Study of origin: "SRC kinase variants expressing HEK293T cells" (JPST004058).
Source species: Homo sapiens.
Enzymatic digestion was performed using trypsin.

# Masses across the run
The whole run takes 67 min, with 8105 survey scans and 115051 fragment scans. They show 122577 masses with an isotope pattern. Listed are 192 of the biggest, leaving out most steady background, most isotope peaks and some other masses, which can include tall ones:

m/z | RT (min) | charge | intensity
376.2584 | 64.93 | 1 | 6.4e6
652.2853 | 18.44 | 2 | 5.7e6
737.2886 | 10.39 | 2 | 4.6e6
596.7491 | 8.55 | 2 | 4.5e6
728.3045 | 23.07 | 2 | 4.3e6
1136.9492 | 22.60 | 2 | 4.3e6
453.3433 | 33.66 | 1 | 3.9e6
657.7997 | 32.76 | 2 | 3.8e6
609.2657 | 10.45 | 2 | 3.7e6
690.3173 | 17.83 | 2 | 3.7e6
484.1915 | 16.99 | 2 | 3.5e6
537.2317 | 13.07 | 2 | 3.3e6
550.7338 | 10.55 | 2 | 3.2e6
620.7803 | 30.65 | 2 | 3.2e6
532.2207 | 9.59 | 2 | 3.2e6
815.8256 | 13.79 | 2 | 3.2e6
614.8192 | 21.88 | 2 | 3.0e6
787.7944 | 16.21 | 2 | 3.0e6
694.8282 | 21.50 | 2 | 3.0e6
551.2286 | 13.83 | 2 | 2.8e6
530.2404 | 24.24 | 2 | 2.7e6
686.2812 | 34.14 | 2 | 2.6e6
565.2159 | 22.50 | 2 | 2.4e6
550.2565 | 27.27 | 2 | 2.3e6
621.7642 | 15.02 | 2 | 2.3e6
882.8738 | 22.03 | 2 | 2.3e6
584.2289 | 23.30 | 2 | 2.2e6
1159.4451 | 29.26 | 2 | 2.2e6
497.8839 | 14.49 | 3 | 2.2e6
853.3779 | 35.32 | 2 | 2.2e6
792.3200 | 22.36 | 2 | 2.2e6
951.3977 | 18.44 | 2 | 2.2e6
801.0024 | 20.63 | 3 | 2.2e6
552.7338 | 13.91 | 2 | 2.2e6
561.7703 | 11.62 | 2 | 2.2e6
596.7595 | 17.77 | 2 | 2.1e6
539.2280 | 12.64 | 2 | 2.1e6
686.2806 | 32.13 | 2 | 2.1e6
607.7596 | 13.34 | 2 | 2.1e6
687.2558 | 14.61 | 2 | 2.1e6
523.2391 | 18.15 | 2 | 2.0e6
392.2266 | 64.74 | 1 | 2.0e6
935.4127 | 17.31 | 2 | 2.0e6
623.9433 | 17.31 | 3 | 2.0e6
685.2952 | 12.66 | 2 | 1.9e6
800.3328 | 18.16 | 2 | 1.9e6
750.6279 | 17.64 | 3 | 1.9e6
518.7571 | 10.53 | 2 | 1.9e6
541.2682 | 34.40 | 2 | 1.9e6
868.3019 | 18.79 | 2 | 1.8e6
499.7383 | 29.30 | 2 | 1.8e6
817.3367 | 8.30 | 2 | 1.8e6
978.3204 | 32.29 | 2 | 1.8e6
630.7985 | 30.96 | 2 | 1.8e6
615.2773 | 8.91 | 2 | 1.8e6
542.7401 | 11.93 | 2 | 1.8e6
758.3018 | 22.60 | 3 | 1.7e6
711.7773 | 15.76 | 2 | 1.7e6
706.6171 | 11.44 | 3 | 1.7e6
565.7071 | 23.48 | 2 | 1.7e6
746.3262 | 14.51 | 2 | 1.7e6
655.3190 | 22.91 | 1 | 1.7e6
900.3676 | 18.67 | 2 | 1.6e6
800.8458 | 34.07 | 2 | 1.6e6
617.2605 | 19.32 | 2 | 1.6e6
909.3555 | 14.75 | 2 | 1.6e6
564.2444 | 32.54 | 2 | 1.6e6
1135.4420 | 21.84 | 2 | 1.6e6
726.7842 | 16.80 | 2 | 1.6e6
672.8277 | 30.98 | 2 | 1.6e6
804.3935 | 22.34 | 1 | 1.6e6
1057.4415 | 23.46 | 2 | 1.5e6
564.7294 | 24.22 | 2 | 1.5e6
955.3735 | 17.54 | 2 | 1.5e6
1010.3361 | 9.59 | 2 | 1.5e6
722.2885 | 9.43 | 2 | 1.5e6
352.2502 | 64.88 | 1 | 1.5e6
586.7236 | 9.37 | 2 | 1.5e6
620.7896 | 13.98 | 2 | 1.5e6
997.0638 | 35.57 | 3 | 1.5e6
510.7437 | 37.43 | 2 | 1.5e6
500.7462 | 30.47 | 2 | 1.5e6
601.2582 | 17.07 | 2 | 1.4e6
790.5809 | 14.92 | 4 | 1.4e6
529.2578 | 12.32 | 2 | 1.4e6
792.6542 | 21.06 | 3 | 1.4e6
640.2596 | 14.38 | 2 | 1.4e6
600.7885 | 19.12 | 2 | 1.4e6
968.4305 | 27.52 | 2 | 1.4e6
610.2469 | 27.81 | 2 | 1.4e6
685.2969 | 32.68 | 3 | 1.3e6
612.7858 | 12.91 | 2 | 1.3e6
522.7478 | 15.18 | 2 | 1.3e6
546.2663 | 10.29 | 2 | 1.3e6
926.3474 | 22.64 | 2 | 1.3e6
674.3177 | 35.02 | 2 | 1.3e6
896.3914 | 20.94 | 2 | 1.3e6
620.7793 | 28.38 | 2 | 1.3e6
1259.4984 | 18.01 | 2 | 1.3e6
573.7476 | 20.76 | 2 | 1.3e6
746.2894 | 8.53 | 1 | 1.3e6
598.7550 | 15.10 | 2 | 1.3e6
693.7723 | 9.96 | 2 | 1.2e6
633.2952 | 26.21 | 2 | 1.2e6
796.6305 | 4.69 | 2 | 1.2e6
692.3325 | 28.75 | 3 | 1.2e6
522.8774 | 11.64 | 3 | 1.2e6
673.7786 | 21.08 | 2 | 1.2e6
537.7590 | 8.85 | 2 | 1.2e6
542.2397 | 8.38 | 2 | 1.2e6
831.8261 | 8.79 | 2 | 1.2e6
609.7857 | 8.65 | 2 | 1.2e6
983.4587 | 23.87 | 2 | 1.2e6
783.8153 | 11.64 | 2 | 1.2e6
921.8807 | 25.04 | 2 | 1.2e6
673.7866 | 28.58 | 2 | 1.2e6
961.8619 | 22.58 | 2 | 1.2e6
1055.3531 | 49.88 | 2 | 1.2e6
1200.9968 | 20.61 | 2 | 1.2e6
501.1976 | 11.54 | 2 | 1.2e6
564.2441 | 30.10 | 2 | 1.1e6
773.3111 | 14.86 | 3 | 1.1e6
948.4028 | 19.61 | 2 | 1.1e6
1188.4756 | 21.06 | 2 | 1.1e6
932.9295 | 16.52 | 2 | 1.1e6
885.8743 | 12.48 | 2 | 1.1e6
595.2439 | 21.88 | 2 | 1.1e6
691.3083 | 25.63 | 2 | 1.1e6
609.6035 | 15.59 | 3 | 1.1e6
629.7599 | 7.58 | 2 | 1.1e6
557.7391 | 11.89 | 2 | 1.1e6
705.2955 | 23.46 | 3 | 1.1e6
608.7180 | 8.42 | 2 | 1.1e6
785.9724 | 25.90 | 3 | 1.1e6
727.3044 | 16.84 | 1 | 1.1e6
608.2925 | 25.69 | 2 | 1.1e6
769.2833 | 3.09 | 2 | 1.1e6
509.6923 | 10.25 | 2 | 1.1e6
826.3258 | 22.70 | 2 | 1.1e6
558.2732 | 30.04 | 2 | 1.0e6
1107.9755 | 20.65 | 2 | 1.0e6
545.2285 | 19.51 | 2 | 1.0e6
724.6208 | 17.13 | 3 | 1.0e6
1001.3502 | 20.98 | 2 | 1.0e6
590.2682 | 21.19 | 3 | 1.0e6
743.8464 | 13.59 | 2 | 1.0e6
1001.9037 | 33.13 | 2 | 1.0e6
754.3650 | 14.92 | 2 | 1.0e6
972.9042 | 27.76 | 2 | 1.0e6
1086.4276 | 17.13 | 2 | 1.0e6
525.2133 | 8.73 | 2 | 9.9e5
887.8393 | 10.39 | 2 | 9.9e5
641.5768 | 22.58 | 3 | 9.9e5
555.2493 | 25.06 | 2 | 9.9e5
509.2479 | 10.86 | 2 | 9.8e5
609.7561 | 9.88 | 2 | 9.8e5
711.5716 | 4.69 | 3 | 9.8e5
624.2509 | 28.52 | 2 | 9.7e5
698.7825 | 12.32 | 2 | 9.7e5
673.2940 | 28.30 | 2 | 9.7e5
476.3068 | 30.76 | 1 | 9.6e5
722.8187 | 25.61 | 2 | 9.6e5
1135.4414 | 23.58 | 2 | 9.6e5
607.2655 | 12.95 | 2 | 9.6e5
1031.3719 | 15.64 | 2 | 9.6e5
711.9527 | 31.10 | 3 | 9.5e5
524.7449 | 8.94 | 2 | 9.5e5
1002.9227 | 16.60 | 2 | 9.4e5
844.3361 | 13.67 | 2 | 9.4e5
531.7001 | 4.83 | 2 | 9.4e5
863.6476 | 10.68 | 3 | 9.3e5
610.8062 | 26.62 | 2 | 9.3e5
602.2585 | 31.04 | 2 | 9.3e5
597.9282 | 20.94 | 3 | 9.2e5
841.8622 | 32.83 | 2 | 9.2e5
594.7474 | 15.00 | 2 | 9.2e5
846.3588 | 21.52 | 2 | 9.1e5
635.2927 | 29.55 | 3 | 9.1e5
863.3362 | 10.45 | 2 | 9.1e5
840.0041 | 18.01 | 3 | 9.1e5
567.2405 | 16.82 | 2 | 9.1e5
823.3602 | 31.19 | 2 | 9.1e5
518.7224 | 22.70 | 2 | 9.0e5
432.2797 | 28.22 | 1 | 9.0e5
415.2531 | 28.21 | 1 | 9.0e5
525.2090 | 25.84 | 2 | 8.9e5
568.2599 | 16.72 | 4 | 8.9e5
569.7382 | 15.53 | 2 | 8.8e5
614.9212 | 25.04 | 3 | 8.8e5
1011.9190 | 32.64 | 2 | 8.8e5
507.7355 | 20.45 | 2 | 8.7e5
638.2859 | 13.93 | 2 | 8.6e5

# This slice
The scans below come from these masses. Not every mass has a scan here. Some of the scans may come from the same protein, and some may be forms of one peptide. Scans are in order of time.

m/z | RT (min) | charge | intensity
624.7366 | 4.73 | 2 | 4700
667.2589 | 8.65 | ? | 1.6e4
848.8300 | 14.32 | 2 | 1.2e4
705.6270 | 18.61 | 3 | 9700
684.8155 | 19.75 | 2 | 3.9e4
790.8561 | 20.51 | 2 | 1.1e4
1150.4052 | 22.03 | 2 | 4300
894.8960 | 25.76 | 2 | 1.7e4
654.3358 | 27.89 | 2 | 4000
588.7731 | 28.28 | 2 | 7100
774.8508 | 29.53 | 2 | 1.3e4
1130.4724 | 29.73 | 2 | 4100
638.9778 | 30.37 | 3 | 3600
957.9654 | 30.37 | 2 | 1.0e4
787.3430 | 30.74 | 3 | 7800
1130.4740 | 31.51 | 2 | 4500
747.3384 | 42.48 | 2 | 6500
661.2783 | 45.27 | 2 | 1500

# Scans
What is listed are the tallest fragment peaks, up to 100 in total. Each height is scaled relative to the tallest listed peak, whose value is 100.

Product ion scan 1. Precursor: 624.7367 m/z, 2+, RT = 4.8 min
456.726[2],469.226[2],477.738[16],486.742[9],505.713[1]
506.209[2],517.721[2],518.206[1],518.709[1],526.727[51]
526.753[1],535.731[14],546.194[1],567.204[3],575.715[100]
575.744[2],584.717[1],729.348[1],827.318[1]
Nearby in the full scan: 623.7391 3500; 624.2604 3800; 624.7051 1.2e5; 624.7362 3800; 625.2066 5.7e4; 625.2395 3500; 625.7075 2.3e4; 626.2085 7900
Assignment: GS[Phospho]PS[Phospho]PASVSSGR, doubtful / GS[Phospho]PSPASVSS[Phospho]GR, doubtful / GS[Phospho]PSPASVS[Phospho]SGR, doubtful / GSPS[Phospho]PASVSS[Phospho]GR, doubtful
Same sequence; the site is what is uncertain.
Fragment annotation, taking the likeliest candidate: {"parent-98^2": 575.744}

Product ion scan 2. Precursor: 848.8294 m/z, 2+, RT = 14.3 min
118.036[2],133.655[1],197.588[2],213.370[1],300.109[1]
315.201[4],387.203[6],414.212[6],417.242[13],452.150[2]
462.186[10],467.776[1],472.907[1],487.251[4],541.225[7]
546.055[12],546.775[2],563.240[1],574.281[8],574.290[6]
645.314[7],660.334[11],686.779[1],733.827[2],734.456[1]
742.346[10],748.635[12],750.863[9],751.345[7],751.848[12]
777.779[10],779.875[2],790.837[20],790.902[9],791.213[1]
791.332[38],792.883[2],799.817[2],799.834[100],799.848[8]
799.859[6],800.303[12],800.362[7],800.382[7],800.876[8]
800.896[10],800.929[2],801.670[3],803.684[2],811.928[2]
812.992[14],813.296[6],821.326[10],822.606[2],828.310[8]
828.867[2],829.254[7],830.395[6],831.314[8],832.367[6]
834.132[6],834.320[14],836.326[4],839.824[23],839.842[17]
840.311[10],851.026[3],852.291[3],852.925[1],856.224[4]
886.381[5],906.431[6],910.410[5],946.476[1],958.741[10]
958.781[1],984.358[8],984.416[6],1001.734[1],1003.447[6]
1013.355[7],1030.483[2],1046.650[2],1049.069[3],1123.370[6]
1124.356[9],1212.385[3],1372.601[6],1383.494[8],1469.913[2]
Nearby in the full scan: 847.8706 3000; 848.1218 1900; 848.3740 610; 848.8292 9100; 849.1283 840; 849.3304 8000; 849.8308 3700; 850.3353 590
Assignment: KADATSS[Phospho]QDS[Phospho]ELER, fairly confident
Fragment annotation: {"y3": 417.242, "y6": 828.310, "y8": 1123.370, "b5": 487.251, "b6": 574.281, "b9": 984.358, "b9-98": 886.381, "parent-98^2": 799.834, "parent-18^2": 839.824, "parent-17^2": 840.311}

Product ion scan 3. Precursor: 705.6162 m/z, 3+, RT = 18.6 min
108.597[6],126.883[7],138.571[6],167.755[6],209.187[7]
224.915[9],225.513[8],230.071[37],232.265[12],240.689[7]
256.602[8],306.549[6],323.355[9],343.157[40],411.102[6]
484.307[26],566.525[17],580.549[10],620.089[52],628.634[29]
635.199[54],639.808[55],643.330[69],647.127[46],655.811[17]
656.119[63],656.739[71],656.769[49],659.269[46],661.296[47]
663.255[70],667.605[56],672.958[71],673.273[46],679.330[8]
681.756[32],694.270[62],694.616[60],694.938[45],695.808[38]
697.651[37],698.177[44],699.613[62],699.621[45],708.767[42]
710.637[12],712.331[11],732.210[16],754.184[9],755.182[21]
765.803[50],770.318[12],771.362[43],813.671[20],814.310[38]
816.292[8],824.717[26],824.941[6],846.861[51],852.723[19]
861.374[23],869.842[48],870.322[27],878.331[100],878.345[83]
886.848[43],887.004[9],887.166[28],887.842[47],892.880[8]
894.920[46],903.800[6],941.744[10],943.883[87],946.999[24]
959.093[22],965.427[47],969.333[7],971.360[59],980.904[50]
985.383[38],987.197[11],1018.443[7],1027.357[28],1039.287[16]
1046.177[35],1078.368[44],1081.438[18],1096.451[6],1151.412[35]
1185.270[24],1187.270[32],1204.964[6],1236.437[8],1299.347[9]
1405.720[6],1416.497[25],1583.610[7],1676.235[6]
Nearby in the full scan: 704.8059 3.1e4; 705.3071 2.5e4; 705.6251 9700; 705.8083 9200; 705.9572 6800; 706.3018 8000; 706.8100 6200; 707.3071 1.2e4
Assignment: NDIQDLHEY[Phospho]HSGY[Phospho]VHK, leaning
Fragment annotation: {"y6": 770.318, "y10": 1416.497, "y10^2": 708.767, "y13^2": 886.848, "b2": 230.071, "b3": 343.157, "b8": 965.427, "b10^2": 673.273, "y12-17^2": 814.310, "y13-17^2": 878.331, "parent-98^3": 672.958, "parent-18^3": 699.613}

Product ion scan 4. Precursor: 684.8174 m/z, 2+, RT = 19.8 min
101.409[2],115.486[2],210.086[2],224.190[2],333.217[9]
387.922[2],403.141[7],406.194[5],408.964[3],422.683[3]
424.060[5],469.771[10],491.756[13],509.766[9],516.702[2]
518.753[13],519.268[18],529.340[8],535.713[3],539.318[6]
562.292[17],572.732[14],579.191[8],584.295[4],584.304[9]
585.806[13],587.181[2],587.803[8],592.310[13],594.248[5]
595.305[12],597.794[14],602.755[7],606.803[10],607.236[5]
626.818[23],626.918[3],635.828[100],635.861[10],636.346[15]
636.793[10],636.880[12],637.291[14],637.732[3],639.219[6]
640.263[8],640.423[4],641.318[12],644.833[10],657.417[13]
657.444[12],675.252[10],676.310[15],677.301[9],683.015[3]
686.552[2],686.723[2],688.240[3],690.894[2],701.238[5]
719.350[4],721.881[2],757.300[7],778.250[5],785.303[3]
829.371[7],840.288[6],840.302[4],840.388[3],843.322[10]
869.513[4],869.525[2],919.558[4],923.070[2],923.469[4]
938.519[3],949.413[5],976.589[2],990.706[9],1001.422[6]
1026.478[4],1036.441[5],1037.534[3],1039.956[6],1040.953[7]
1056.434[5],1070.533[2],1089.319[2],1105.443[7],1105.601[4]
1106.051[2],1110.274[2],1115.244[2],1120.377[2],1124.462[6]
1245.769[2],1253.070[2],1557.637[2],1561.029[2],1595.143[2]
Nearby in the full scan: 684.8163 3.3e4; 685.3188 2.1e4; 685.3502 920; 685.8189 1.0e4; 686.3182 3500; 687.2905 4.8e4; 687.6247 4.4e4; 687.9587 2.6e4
Assignment: SNMS[Phospho]PDKPVSVK, fairly confident
Fragment annotation: {"y3": 333.217, "y5": 529.340, "y6": 657.417, "y8": 869.513, "y9^2": 518.753, "b7": 840.302, "b9": 1036.441, "y9-98": 938.519, "y9-98^2": 469.771, "y11-98^2": 592.310, "b10-18": 1105.443, "b11-18^2": 602.755, "parent-98^2": 635.828, "parent-17^2": 676.310}

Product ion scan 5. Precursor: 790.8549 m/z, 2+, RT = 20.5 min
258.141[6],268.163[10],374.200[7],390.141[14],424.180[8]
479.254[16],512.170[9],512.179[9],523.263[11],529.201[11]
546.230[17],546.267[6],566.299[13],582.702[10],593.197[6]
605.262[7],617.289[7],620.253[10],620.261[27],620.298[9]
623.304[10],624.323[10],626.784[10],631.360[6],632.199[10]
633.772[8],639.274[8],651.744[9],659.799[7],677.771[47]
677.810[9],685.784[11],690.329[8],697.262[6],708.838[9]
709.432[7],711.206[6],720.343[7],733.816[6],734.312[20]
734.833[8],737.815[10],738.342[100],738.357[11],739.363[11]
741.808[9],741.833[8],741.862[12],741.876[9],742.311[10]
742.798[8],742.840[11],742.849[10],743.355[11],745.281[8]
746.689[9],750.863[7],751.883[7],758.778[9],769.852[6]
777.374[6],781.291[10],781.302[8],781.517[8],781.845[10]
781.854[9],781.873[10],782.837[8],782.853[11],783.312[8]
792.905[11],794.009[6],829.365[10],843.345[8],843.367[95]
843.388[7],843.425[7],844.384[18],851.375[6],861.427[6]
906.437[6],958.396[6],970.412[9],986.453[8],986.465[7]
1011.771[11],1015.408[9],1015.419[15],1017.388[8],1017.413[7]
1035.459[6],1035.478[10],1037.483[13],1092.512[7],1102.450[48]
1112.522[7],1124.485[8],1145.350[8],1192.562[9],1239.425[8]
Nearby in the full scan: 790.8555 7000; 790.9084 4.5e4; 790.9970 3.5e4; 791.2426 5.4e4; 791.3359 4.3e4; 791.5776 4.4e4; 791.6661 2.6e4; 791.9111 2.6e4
Assignment: IIDHSGDPAEGVY[Phospho]K, confident
Fragment annotation: {"y2": 390.141, "y4": 546.230, "y7": 843.367, "y8": 958.396, "y9": 1015.408, "y10": 1102.450, "y11^2": 620.253, "y12^2": 677.771, "y13^2": 734.312, "b4": 479.254, "b5": 566.299, "b6": 623.304, "b7": 738.342, "b9": 906.437, "b10": 1035.478, "b11": 1092.512, "y4-17": 529.201, "b7-18": 720.343, "parent-98^2": 741.862, "parent-18^2": 781.845, "internal PAEGVY[Phospho]": 697.262}

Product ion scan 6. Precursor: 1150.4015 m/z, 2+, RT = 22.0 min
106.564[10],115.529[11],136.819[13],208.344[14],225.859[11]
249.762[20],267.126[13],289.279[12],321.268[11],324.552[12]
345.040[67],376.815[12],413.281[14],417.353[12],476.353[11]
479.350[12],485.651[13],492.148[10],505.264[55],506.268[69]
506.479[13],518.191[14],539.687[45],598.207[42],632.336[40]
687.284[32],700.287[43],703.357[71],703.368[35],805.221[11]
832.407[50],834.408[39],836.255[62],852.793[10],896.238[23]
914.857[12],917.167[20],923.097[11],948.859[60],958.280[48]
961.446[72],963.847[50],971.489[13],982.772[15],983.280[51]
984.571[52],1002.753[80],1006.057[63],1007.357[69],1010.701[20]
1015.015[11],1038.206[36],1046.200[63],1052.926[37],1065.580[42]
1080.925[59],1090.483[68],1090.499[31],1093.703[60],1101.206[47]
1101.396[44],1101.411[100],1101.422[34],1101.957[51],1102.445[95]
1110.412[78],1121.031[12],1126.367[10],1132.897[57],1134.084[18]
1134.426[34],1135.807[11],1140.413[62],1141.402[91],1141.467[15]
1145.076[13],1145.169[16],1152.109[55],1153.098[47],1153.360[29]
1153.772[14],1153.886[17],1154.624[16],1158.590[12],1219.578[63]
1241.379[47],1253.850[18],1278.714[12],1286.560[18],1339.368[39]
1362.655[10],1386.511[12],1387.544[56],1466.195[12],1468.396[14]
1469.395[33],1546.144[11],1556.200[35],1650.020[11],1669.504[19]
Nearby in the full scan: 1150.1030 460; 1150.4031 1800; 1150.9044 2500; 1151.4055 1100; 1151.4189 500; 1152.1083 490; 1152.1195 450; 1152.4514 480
Assignment: AESS[Phospho]DSGAES[Phospho]EEEEAQEEVK, doubtful / AES[Phospho]SDSGAES[Phospho]EEEEAQEEVK, doubtful / AESSDS[Phospho]GAES[Phospho]EEEEAQEEVK, doubtful
Same sequence; the site is what is uncertain.
Fragment annotation, taking the likeliest candidate: {"y5": 632.336, "y6": 703.357, "y7": 832.407, "y8": 961.446, "y9": 1090.483, "y11": 1386.511, "b12": 1339.368, "b13": 1468.396, "b10-98": 983.280, "b12-98": 1241.379, "parent-98^2": 1101.411, "parent-18^2": 1141.402}

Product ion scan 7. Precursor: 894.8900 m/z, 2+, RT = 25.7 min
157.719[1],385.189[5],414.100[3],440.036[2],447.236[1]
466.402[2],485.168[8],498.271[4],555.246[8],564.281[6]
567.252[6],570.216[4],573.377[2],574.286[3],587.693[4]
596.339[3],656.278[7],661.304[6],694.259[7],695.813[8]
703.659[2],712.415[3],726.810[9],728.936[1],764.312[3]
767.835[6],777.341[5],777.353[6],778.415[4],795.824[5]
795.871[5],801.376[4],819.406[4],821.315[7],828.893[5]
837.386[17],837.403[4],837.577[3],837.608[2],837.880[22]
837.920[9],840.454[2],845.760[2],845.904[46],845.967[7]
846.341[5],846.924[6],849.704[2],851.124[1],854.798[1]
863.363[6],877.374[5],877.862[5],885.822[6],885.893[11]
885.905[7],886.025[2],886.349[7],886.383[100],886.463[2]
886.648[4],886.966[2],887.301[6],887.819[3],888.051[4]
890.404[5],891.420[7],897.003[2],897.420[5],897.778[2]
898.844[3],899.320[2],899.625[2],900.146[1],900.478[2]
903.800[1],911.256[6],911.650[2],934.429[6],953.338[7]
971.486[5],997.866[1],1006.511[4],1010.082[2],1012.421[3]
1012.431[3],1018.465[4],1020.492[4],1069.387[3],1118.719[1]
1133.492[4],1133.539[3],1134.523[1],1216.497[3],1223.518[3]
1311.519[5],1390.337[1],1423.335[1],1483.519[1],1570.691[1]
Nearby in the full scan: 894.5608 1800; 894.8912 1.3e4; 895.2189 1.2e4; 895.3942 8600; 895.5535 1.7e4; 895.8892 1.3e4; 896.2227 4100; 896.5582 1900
Assignment: QQFYHSVQDLS[Phospho]GGSR, tentative / QQFYHSVQDLSGGS[Phospho]R, doubtful
Same sequence; the site is what is uncertain.
Fragment annotation, taking the likeliest candidate: {"b4": 567.252, "b7": 890.404, "b8": 1018.465, "b9": 1133.492, "b13^2": 764.312, "y8-98": 801.376}

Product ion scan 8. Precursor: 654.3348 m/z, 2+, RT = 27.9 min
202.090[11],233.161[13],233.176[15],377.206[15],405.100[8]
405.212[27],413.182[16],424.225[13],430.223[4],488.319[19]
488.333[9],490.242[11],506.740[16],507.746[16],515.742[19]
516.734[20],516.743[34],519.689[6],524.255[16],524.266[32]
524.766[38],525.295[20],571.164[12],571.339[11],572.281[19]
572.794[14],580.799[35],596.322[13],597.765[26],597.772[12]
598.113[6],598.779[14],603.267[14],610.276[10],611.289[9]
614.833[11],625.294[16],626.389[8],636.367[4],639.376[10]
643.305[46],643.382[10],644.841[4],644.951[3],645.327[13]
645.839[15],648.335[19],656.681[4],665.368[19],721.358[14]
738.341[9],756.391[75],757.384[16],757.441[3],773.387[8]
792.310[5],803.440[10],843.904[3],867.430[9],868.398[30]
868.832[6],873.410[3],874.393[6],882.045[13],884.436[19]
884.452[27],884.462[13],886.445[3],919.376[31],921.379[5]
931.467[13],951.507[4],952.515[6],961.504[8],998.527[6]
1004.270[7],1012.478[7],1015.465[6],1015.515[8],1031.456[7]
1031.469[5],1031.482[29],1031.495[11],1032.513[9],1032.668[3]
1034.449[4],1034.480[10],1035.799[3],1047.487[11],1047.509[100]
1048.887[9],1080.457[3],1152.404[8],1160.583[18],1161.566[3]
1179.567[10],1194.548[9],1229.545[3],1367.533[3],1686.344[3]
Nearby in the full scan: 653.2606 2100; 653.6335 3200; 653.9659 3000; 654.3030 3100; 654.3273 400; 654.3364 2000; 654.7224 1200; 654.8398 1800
Assignment: FLYQLHETEK, confident
Fragment annotation: {"y3": 377.206, "y5": 643.305, "y6": 756.391, "y7": 884.452, "y8": 1047.509, "y8^2": 524.255, "y9": 1160.583, "y9^2": 580.799, "b3": 424.225, "b5": 665.368, "b7": 931.467, "b8": 1032.513, "b9": 1161.566, "y5-18": 625.294, "y7-17": 867.430, "y8-17^2": 515.742, "b5-17": 648.335, "b8-18^2": 507.746, "b9-18^2": 572.281, "a2": 233.161, "parent-18^2": 645.327, "internal LYQ": 405.212}

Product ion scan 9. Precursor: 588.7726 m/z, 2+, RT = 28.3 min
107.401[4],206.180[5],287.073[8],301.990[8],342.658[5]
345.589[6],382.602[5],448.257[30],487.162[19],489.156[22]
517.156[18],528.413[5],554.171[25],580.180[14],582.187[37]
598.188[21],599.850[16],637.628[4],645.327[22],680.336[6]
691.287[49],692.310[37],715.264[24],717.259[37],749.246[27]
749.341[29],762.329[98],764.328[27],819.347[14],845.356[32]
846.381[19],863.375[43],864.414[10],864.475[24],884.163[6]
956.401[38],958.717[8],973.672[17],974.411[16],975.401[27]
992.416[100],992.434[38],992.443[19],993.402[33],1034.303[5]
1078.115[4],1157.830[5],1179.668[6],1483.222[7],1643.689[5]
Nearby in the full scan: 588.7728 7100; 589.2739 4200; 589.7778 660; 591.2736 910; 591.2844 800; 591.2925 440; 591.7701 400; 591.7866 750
Assignment: AIETAY[Phospho]AMVK, confident
Fragment annotation: {"y4": 448.257, "y5": 691.287, "y6": 762.329, "y7": 863.375, "y8": 992.416, "y7-18": 845.356, "y8-18": 974.411, "y8-17": 975.401, "internal TAY[Phospho]A": 487.162, "internal AY[Phospho]AM": 517.156}

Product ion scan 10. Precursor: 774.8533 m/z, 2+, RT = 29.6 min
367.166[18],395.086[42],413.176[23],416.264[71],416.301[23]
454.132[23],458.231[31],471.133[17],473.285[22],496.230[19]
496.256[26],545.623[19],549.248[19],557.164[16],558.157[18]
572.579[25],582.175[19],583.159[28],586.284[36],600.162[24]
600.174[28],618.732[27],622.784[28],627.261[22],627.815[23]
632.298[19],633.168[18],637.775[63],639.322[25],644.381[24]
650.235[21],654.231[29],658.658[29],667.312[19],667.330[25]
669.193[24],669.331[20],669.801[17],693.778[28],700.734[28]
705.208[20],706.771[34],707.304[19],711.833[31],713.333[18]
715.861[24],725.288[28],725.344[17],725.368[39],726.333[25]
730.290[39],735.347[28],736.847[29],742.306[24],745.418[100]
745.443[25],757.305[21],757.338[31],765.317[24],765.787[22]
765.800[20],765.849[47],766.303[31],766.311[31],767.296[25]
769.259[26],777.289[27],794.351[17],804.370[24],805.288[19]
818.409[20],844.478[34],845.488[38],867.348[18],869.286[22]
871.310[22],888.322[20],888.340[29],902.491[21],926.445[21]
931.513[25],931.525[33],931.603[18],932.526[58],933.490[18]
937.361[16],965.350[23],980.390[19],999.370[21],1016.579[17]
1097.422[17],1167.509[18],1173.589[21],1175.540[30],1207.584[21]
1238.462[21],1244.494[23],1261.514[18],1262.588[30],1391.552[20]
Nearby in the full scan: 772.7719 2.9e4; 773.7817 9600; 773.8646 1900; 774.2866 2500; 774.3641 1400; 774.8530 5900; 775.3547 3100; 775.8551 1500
Assignment: ESAS[Phospho]YSVTEVQLR, tentative / ESASY[Phospho]SVTEVQLR, doubtful / ES[Phospho]ASYSVTEVQLR, doubtful
Same sequence; the site is what is uncertain.
Fragment annotation, taking the likeliest candidate: {"y3": 416.264, "y5": 644.381, "y6": 745.418, "y7": 844.478, "y8": 931.525, "b6": 705.208, "b11": 1261.514, "y10-17^2": 622.784, "b5-18": 600.174, "b11-17": 1244.494, "parent-18^2": 765.849}

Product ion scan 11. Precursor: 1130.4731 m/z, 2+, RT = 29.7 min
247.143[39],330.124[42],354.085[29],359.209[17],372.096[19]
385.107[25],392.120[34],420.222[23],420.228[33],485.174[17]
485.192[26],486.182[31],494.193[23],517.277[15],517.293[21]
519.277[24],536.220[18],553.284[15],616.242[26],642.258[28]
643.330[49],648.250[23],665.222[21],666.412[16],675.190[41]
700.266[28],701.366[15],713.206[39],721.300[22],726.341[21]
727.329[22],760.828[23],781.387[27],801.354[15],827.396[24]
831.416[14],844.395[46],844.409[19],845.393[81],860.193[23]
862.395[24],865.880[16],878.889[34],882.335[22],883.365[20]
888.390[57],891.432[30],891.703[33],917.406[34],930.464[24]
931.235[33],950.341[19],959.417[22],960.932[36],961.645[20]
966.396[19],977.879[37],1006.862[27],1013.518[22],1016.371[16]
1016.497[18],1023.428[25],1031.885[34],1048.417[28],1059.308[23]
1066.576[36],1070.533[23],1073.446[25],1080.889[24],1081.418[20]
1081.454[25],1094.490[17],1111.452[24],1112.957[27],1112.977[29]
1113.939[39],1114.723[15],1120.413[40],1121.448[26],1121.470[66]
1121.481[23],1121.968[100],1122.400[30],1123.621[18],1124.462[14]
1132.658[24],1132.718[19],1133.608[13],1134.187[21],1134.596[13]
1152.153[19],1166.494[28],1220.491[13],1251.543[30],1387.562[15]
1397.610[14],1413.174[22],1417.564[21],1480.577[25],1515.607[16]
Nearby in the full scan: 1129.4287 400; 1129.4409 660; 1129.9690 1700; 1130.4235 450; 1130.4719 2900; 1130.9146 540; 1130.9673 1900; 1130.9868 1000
Assignment: QY[Phospho]LPGNEQGVAC[Carbamidomethyl]SGSDPSWK, fairly confident
Fragment annotation: {"y3": 420.222, "y4": 517.277, "y9": 1023.428, "y17^2": 888.390, "b2": 372.096, "b3": 485.174, "b7": 882.335, "b10": 1166.494, "y8-18": 845.393, "b2-18": 354.085, "b11-17": 1220.491, "parent-18^2": 1121.470, "parent-17^2": 1121.968}

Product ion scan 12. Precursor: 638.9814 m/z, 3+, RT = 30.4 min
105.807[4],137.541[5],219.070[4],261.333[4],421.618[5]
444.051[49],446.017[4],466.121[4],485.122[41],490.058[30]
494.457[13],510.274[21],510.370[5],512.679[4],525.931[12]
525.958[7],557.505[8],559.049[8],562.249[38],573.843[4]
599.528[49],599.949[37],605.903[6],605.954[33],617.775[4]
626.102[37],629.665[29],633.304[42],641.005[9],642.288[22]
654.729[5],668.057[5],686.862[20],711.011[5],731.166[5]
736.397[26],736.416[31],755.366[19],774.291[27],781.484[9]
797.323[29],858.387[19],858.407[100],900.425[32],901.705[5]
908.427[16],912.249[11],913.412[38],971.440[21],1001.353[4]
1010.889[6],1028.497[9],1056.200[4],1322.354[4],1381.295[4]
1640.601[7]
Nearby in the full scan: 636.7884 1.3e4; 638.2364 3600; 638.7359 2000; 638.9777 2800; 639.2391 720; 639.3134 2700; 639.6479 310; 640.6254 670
Assignment: VTY[Phospho]VVIGDGRDEEIAAK, fairly confident
Fragment annotation: {"y13^2": 686.862, "y14^2": 736.397, "y16^2": 908.427, "y16^3": 605.954, "b5": 642.288, "b6": 755.366, "parent-17^3": 633.304}

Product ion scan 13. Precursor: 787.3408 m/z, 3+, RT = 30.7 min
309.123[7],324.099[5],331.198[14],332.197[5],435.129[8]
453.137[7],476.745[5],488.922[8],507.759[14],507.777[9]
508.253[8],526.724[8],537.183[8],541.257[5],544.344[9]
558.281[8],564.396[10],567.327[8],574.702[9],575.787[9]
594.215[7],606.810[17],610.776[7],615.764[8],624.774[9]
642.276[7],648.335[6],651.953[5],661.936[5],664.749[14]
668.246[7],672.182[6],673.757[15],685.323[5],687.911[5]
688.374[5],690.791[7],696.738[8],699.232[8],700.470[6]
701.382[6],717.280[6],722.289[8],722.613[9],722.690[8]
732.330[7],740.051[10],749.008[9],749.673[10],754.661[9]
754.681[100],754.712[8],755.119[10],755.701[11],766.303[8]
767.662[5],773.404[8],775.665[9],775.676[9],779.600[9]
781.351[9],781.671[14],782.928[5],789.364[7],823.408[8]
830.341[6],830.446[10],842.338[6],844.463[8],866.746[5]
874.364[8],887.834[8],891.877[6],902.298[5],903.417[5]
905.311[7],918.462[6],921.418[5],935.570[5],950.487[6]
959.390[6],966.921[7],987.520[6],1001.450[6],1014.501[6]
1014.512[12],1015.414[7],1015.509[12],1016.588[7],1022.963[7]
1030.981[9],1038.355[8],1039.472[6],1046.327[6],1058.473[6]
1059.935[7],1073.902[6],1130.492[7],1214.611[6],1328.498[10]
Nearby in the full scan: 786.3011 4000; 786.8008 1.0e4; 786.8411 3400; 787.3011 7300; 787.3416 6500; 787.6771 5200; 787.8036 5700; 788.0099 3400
Assignment: S[Phospho]PSTTYLHT[Phospho]PTPSEDAAIPSK, doubtful / S[Phospho]PSTTY[Phospho]LHTPTPSEDAAIPSK, doubtful / SPSTTY[Phospho]LHT[Phospho]PTPSEDAAIPSK, doubtful / SPS[Phospho]TTYLHT[Phospho]PTPSEDAAIPSK, doubtful
Same sequence; the site is what is uncertain.
Fragment annotation, taking the likeliest candidate: {"y3": 331.198, "y7": 701.382, "y10": 1014.512, "y10^2": 507.759, "y11^2": 558.281, "y12^2": 606.810, "b4": 453.137, "b7": 830.341, "b9^2": 574.702, "b11^2": 673.757, "b12^2": 722.289, "b15^2": 887.834, "b18^2": 1015.414, "y13-98^2": 648.335, "y15-98^2": 773.404, "y19-18^2": 1039.472, "b4-18": 435.129, "b6-18": 699.232, "b11-18": 1328.498, "b11-98^2": 624.774, "b11-18^2": 664.749, "b16-98^2": 874.364, "b20-98^2": 1058.473, "a3": 324.099, "parent-98^3": 754.681, "parent-17^3": 781.671, "y10+i": 1015.509}

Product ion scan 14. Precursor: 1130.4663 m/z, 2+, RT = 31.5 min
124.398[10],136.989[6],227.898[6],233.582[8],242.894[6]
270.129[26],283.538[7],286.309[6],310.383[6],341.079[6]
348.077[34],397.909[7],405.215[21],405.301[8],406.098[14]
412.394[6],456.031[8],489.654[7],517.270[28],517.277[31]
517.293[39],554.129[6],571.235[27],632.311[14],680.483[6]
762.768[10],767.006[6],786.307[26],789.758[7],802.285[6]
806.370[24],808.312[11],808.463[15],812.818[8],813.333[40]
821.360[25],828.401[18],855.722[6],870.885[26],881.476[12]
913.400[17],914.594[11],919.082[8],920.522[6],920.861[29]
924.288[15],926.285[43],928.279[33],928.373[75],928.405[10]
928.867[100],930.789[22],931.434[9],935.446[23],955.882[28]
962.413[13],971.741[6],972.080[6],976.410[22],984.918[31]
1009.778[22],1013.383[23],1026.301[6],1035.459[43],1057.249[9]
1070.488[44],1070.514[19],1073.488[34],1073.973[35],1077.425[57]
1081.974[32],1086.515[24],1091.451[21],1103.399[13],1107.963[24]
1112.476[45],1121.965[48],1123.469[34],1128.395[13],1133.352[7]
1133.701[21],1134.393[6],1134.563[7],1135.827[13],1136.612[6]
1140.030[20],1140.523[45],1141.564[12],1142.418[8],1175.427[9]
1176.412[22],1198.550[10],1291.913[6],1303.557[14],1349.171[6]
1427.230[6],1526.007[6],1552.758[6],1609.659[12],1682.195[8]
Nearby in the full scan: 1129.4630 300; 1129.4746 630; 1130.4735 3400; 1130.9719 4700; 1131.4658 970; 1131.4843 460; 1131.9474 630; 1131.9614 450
Assignment: QYLPGNEQGVAC[Carbamidomethyl]SGS[Phospho]DPSWK, tentative / QYLPGNEQGVAC[Carbamidomethyl]S[Phospho]GSDPSWK, doubtful
Same sequence; the site is what is uncertain.
Fragment annotation, taking the likeliest candidate: {"y4": 517.277, "y5": 632.311, "y9": 1103.399, "y17^2": 928.373, "y18^2": 984.918, "b3": 405.215, "b10": 1086.515, "y18-17^2": 976.410, "b8-17": 913.400, "b11-17": 1140.523, "parent-17^2": 1121.965, "y17^2+i": 928.867}

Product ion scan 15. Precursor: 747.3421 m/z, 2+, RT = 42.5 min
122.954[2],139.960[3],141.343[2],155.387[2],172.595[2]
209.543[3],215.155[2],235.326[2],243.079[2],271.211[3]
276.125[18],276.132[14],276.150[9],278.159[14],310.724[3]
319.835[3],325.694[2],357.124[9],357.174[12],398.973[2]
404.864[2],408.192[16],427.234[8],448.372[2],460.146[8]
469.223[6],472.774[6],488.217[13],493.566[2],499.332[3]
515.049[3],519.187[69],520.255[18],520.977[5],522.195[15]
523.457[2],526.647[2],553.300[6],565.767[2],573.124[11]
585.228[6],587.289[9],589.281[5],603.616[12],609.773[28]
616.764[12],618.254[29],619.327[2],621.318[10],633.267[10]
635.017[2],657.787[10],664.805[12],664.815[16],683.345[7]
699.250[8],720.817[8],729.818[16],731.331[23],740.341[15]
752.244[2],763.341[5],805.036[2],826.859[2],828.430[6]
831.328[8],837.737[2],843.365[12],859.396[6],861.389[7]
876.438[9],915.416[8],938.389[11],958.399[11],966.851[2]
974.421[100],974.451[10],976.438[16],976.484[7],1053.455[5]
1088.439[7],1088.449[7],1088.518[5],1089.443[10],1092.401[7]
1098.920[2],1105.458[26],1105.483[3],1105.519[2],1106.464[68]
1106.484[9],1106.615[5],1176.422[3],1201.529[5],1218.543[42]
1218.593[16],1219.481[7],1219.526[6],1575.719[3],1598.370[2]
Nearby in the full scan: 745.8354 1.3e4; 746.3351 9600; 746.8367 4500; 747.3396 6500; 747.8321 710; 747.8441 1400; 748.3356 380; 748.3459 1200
Assignment: FQIMNEIVY[Phospho]EK, confident
Fragment annotation: {"y2": 276.150, "y3": 519.187, "y4": 618.254, "y5": 731.331, "y7": 974.421, "y8": 1105.458, "y9^2": 609.773, "b2": 276.132, "b4": 520.255, "b6": 763.341, "b7": 876.438, "b9": 1218.543, "y5-18^2": 357.174, "y6-17": 843.365, "y8-17": 1088.439, "y9-17": 1201.529, "y10-18^2": 664.805, "b7-17": 859.396, "internal IMNE": 488.217, "internal EIVY[Phospho]": 585.228, "y8-17+i": 1089.443}

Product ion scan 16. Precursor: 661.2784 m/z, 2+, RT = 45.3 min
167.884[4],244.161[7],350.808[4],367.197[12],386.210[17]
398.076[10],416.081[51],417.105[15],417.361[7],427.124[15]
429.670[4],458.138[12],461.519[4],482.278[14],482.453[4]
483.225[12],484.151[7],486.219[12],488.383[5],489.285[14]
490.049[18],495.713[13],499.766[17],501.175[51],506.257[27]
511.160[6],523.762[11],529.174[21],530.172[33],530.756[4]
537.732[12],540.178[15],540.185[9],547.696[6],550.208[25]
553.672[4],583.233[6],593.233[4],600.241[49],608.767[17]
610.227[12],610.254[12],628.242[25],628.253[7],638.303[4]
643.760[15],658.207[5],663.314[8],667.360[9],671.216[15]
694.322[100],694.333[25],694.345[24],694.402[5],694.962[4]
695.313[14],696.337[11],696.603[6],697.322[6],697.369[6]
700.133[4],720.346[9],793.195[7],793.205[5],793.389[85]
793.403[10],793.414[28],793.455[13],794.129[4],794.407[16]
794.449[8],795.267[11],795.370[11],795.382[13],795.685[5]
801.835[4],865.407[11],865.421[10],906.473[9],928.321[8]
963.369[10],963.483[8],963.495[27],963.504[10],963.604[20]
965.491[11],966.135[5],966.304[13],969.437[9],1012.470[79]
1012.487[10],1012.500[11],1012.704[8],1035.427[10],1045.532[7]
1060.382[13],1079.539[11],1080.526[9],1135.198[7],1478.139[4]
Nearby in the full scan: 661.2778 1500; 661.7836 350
Assignment: Y[Phospho]DGLVGMFDPK, confident
Fragment annotation: {"y4": 506.257, "y6": 694.322, "y7": 793.389, "y8": 906.473, "y9": 963.495, "b3": 416.081, "b4": 529.174, "b5": 628.242, "b8": 963.369, "y10-18^2": 530.756, "b3-18": 398.076, "b4-18": 511.160, "b5-18": 610.227, "b9-18": 1060.382, "a4": 501.175, "a5": 600.241}

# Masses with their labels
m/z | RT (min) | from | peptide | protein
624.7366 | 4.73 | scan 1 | GS[Phospho]PS[Phospho]PASVSSGR (only a guess) | ARAF, if the peptide is right
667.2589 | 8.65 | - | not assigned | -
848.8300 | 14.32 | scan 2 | KADATSS[Phospho]QDS[Phospho]ELER | EYA3
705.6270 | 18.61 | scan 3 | NDIQDLHEY[Phospho]HSGY[Phospho]VHK (uncertain) | SETX, if the peptide is right
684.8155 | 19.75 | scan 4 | SNMS[Phospho]PDKPVSVK | SLC4A7 (or a close relative)
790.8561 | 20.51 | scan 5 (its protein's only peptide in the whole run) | IIDHSGDPAEGVY[Phospho]K | NPHP3 (rests on one peptide)
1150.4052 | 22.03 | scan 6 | AESS[Phospho]DSGAES[Phospho]EEEEAQEEVK (only a guess) | ACBD5, if the peptide is right
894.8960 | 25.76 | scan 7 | QQFYHSVQDLS[Phospho]GGSR (site uncertain) | ARAF
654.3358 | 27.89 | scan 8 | FLYQLHETEK | SNRNP200
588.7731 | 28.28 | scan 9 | AIETAY[Phospho]AMVK | SETX
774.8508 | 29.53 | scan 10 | ESAS[Phospho]YSVTEVQLR (site uncertain) | BRIP1
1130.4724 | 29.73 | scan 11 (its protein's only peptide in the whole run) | QY[Phospho]LPGNEQGVAC[Carbamidomethyl]SGSDPSWK | CIAO1 (rests on one peptide)
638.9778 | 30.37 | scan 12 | VTY[Phospho]VVIGDGRDEEIAAK | EYA3
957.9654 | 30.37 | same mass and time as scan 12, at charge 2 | VTY[Phospho]VVIGDGRDEEIAAK | EYA3
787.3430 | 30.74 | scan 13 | S[Phospho]PSTTYLHT[Phospho]PTPSEDAAIPSK (only a guess) | CHAF1A, if the peptide is right
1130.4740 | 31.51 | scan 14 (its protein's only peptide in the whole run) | QYLPGNEQGVAC[Carbamidomethyl]SGS[Phospho]DPSWK (site uncertain) | CIAO1 (rests on one peptide)
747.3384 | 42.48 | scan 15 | FQIMNEIVY[Phospho]EK | SNRNP200
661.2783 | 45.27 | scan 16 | Y[Phospho]DGLVGMFDPK | HARS1 (or a close relative)

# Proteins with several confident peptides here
- Scans 2 and 12: 2 peptides of Protein phosphatase EYA3 (EYA3, Q99504). These scans cover residues 291-304 and 530-546 of its 573 residues.
- Scans 8 and 15: 2 peptides of U5 small nuclear ribonucleoprotein 200 kDa helicase (SNRNP200, O75643). These scans cover residues 359-368 and 701-711 of its 2136 residues.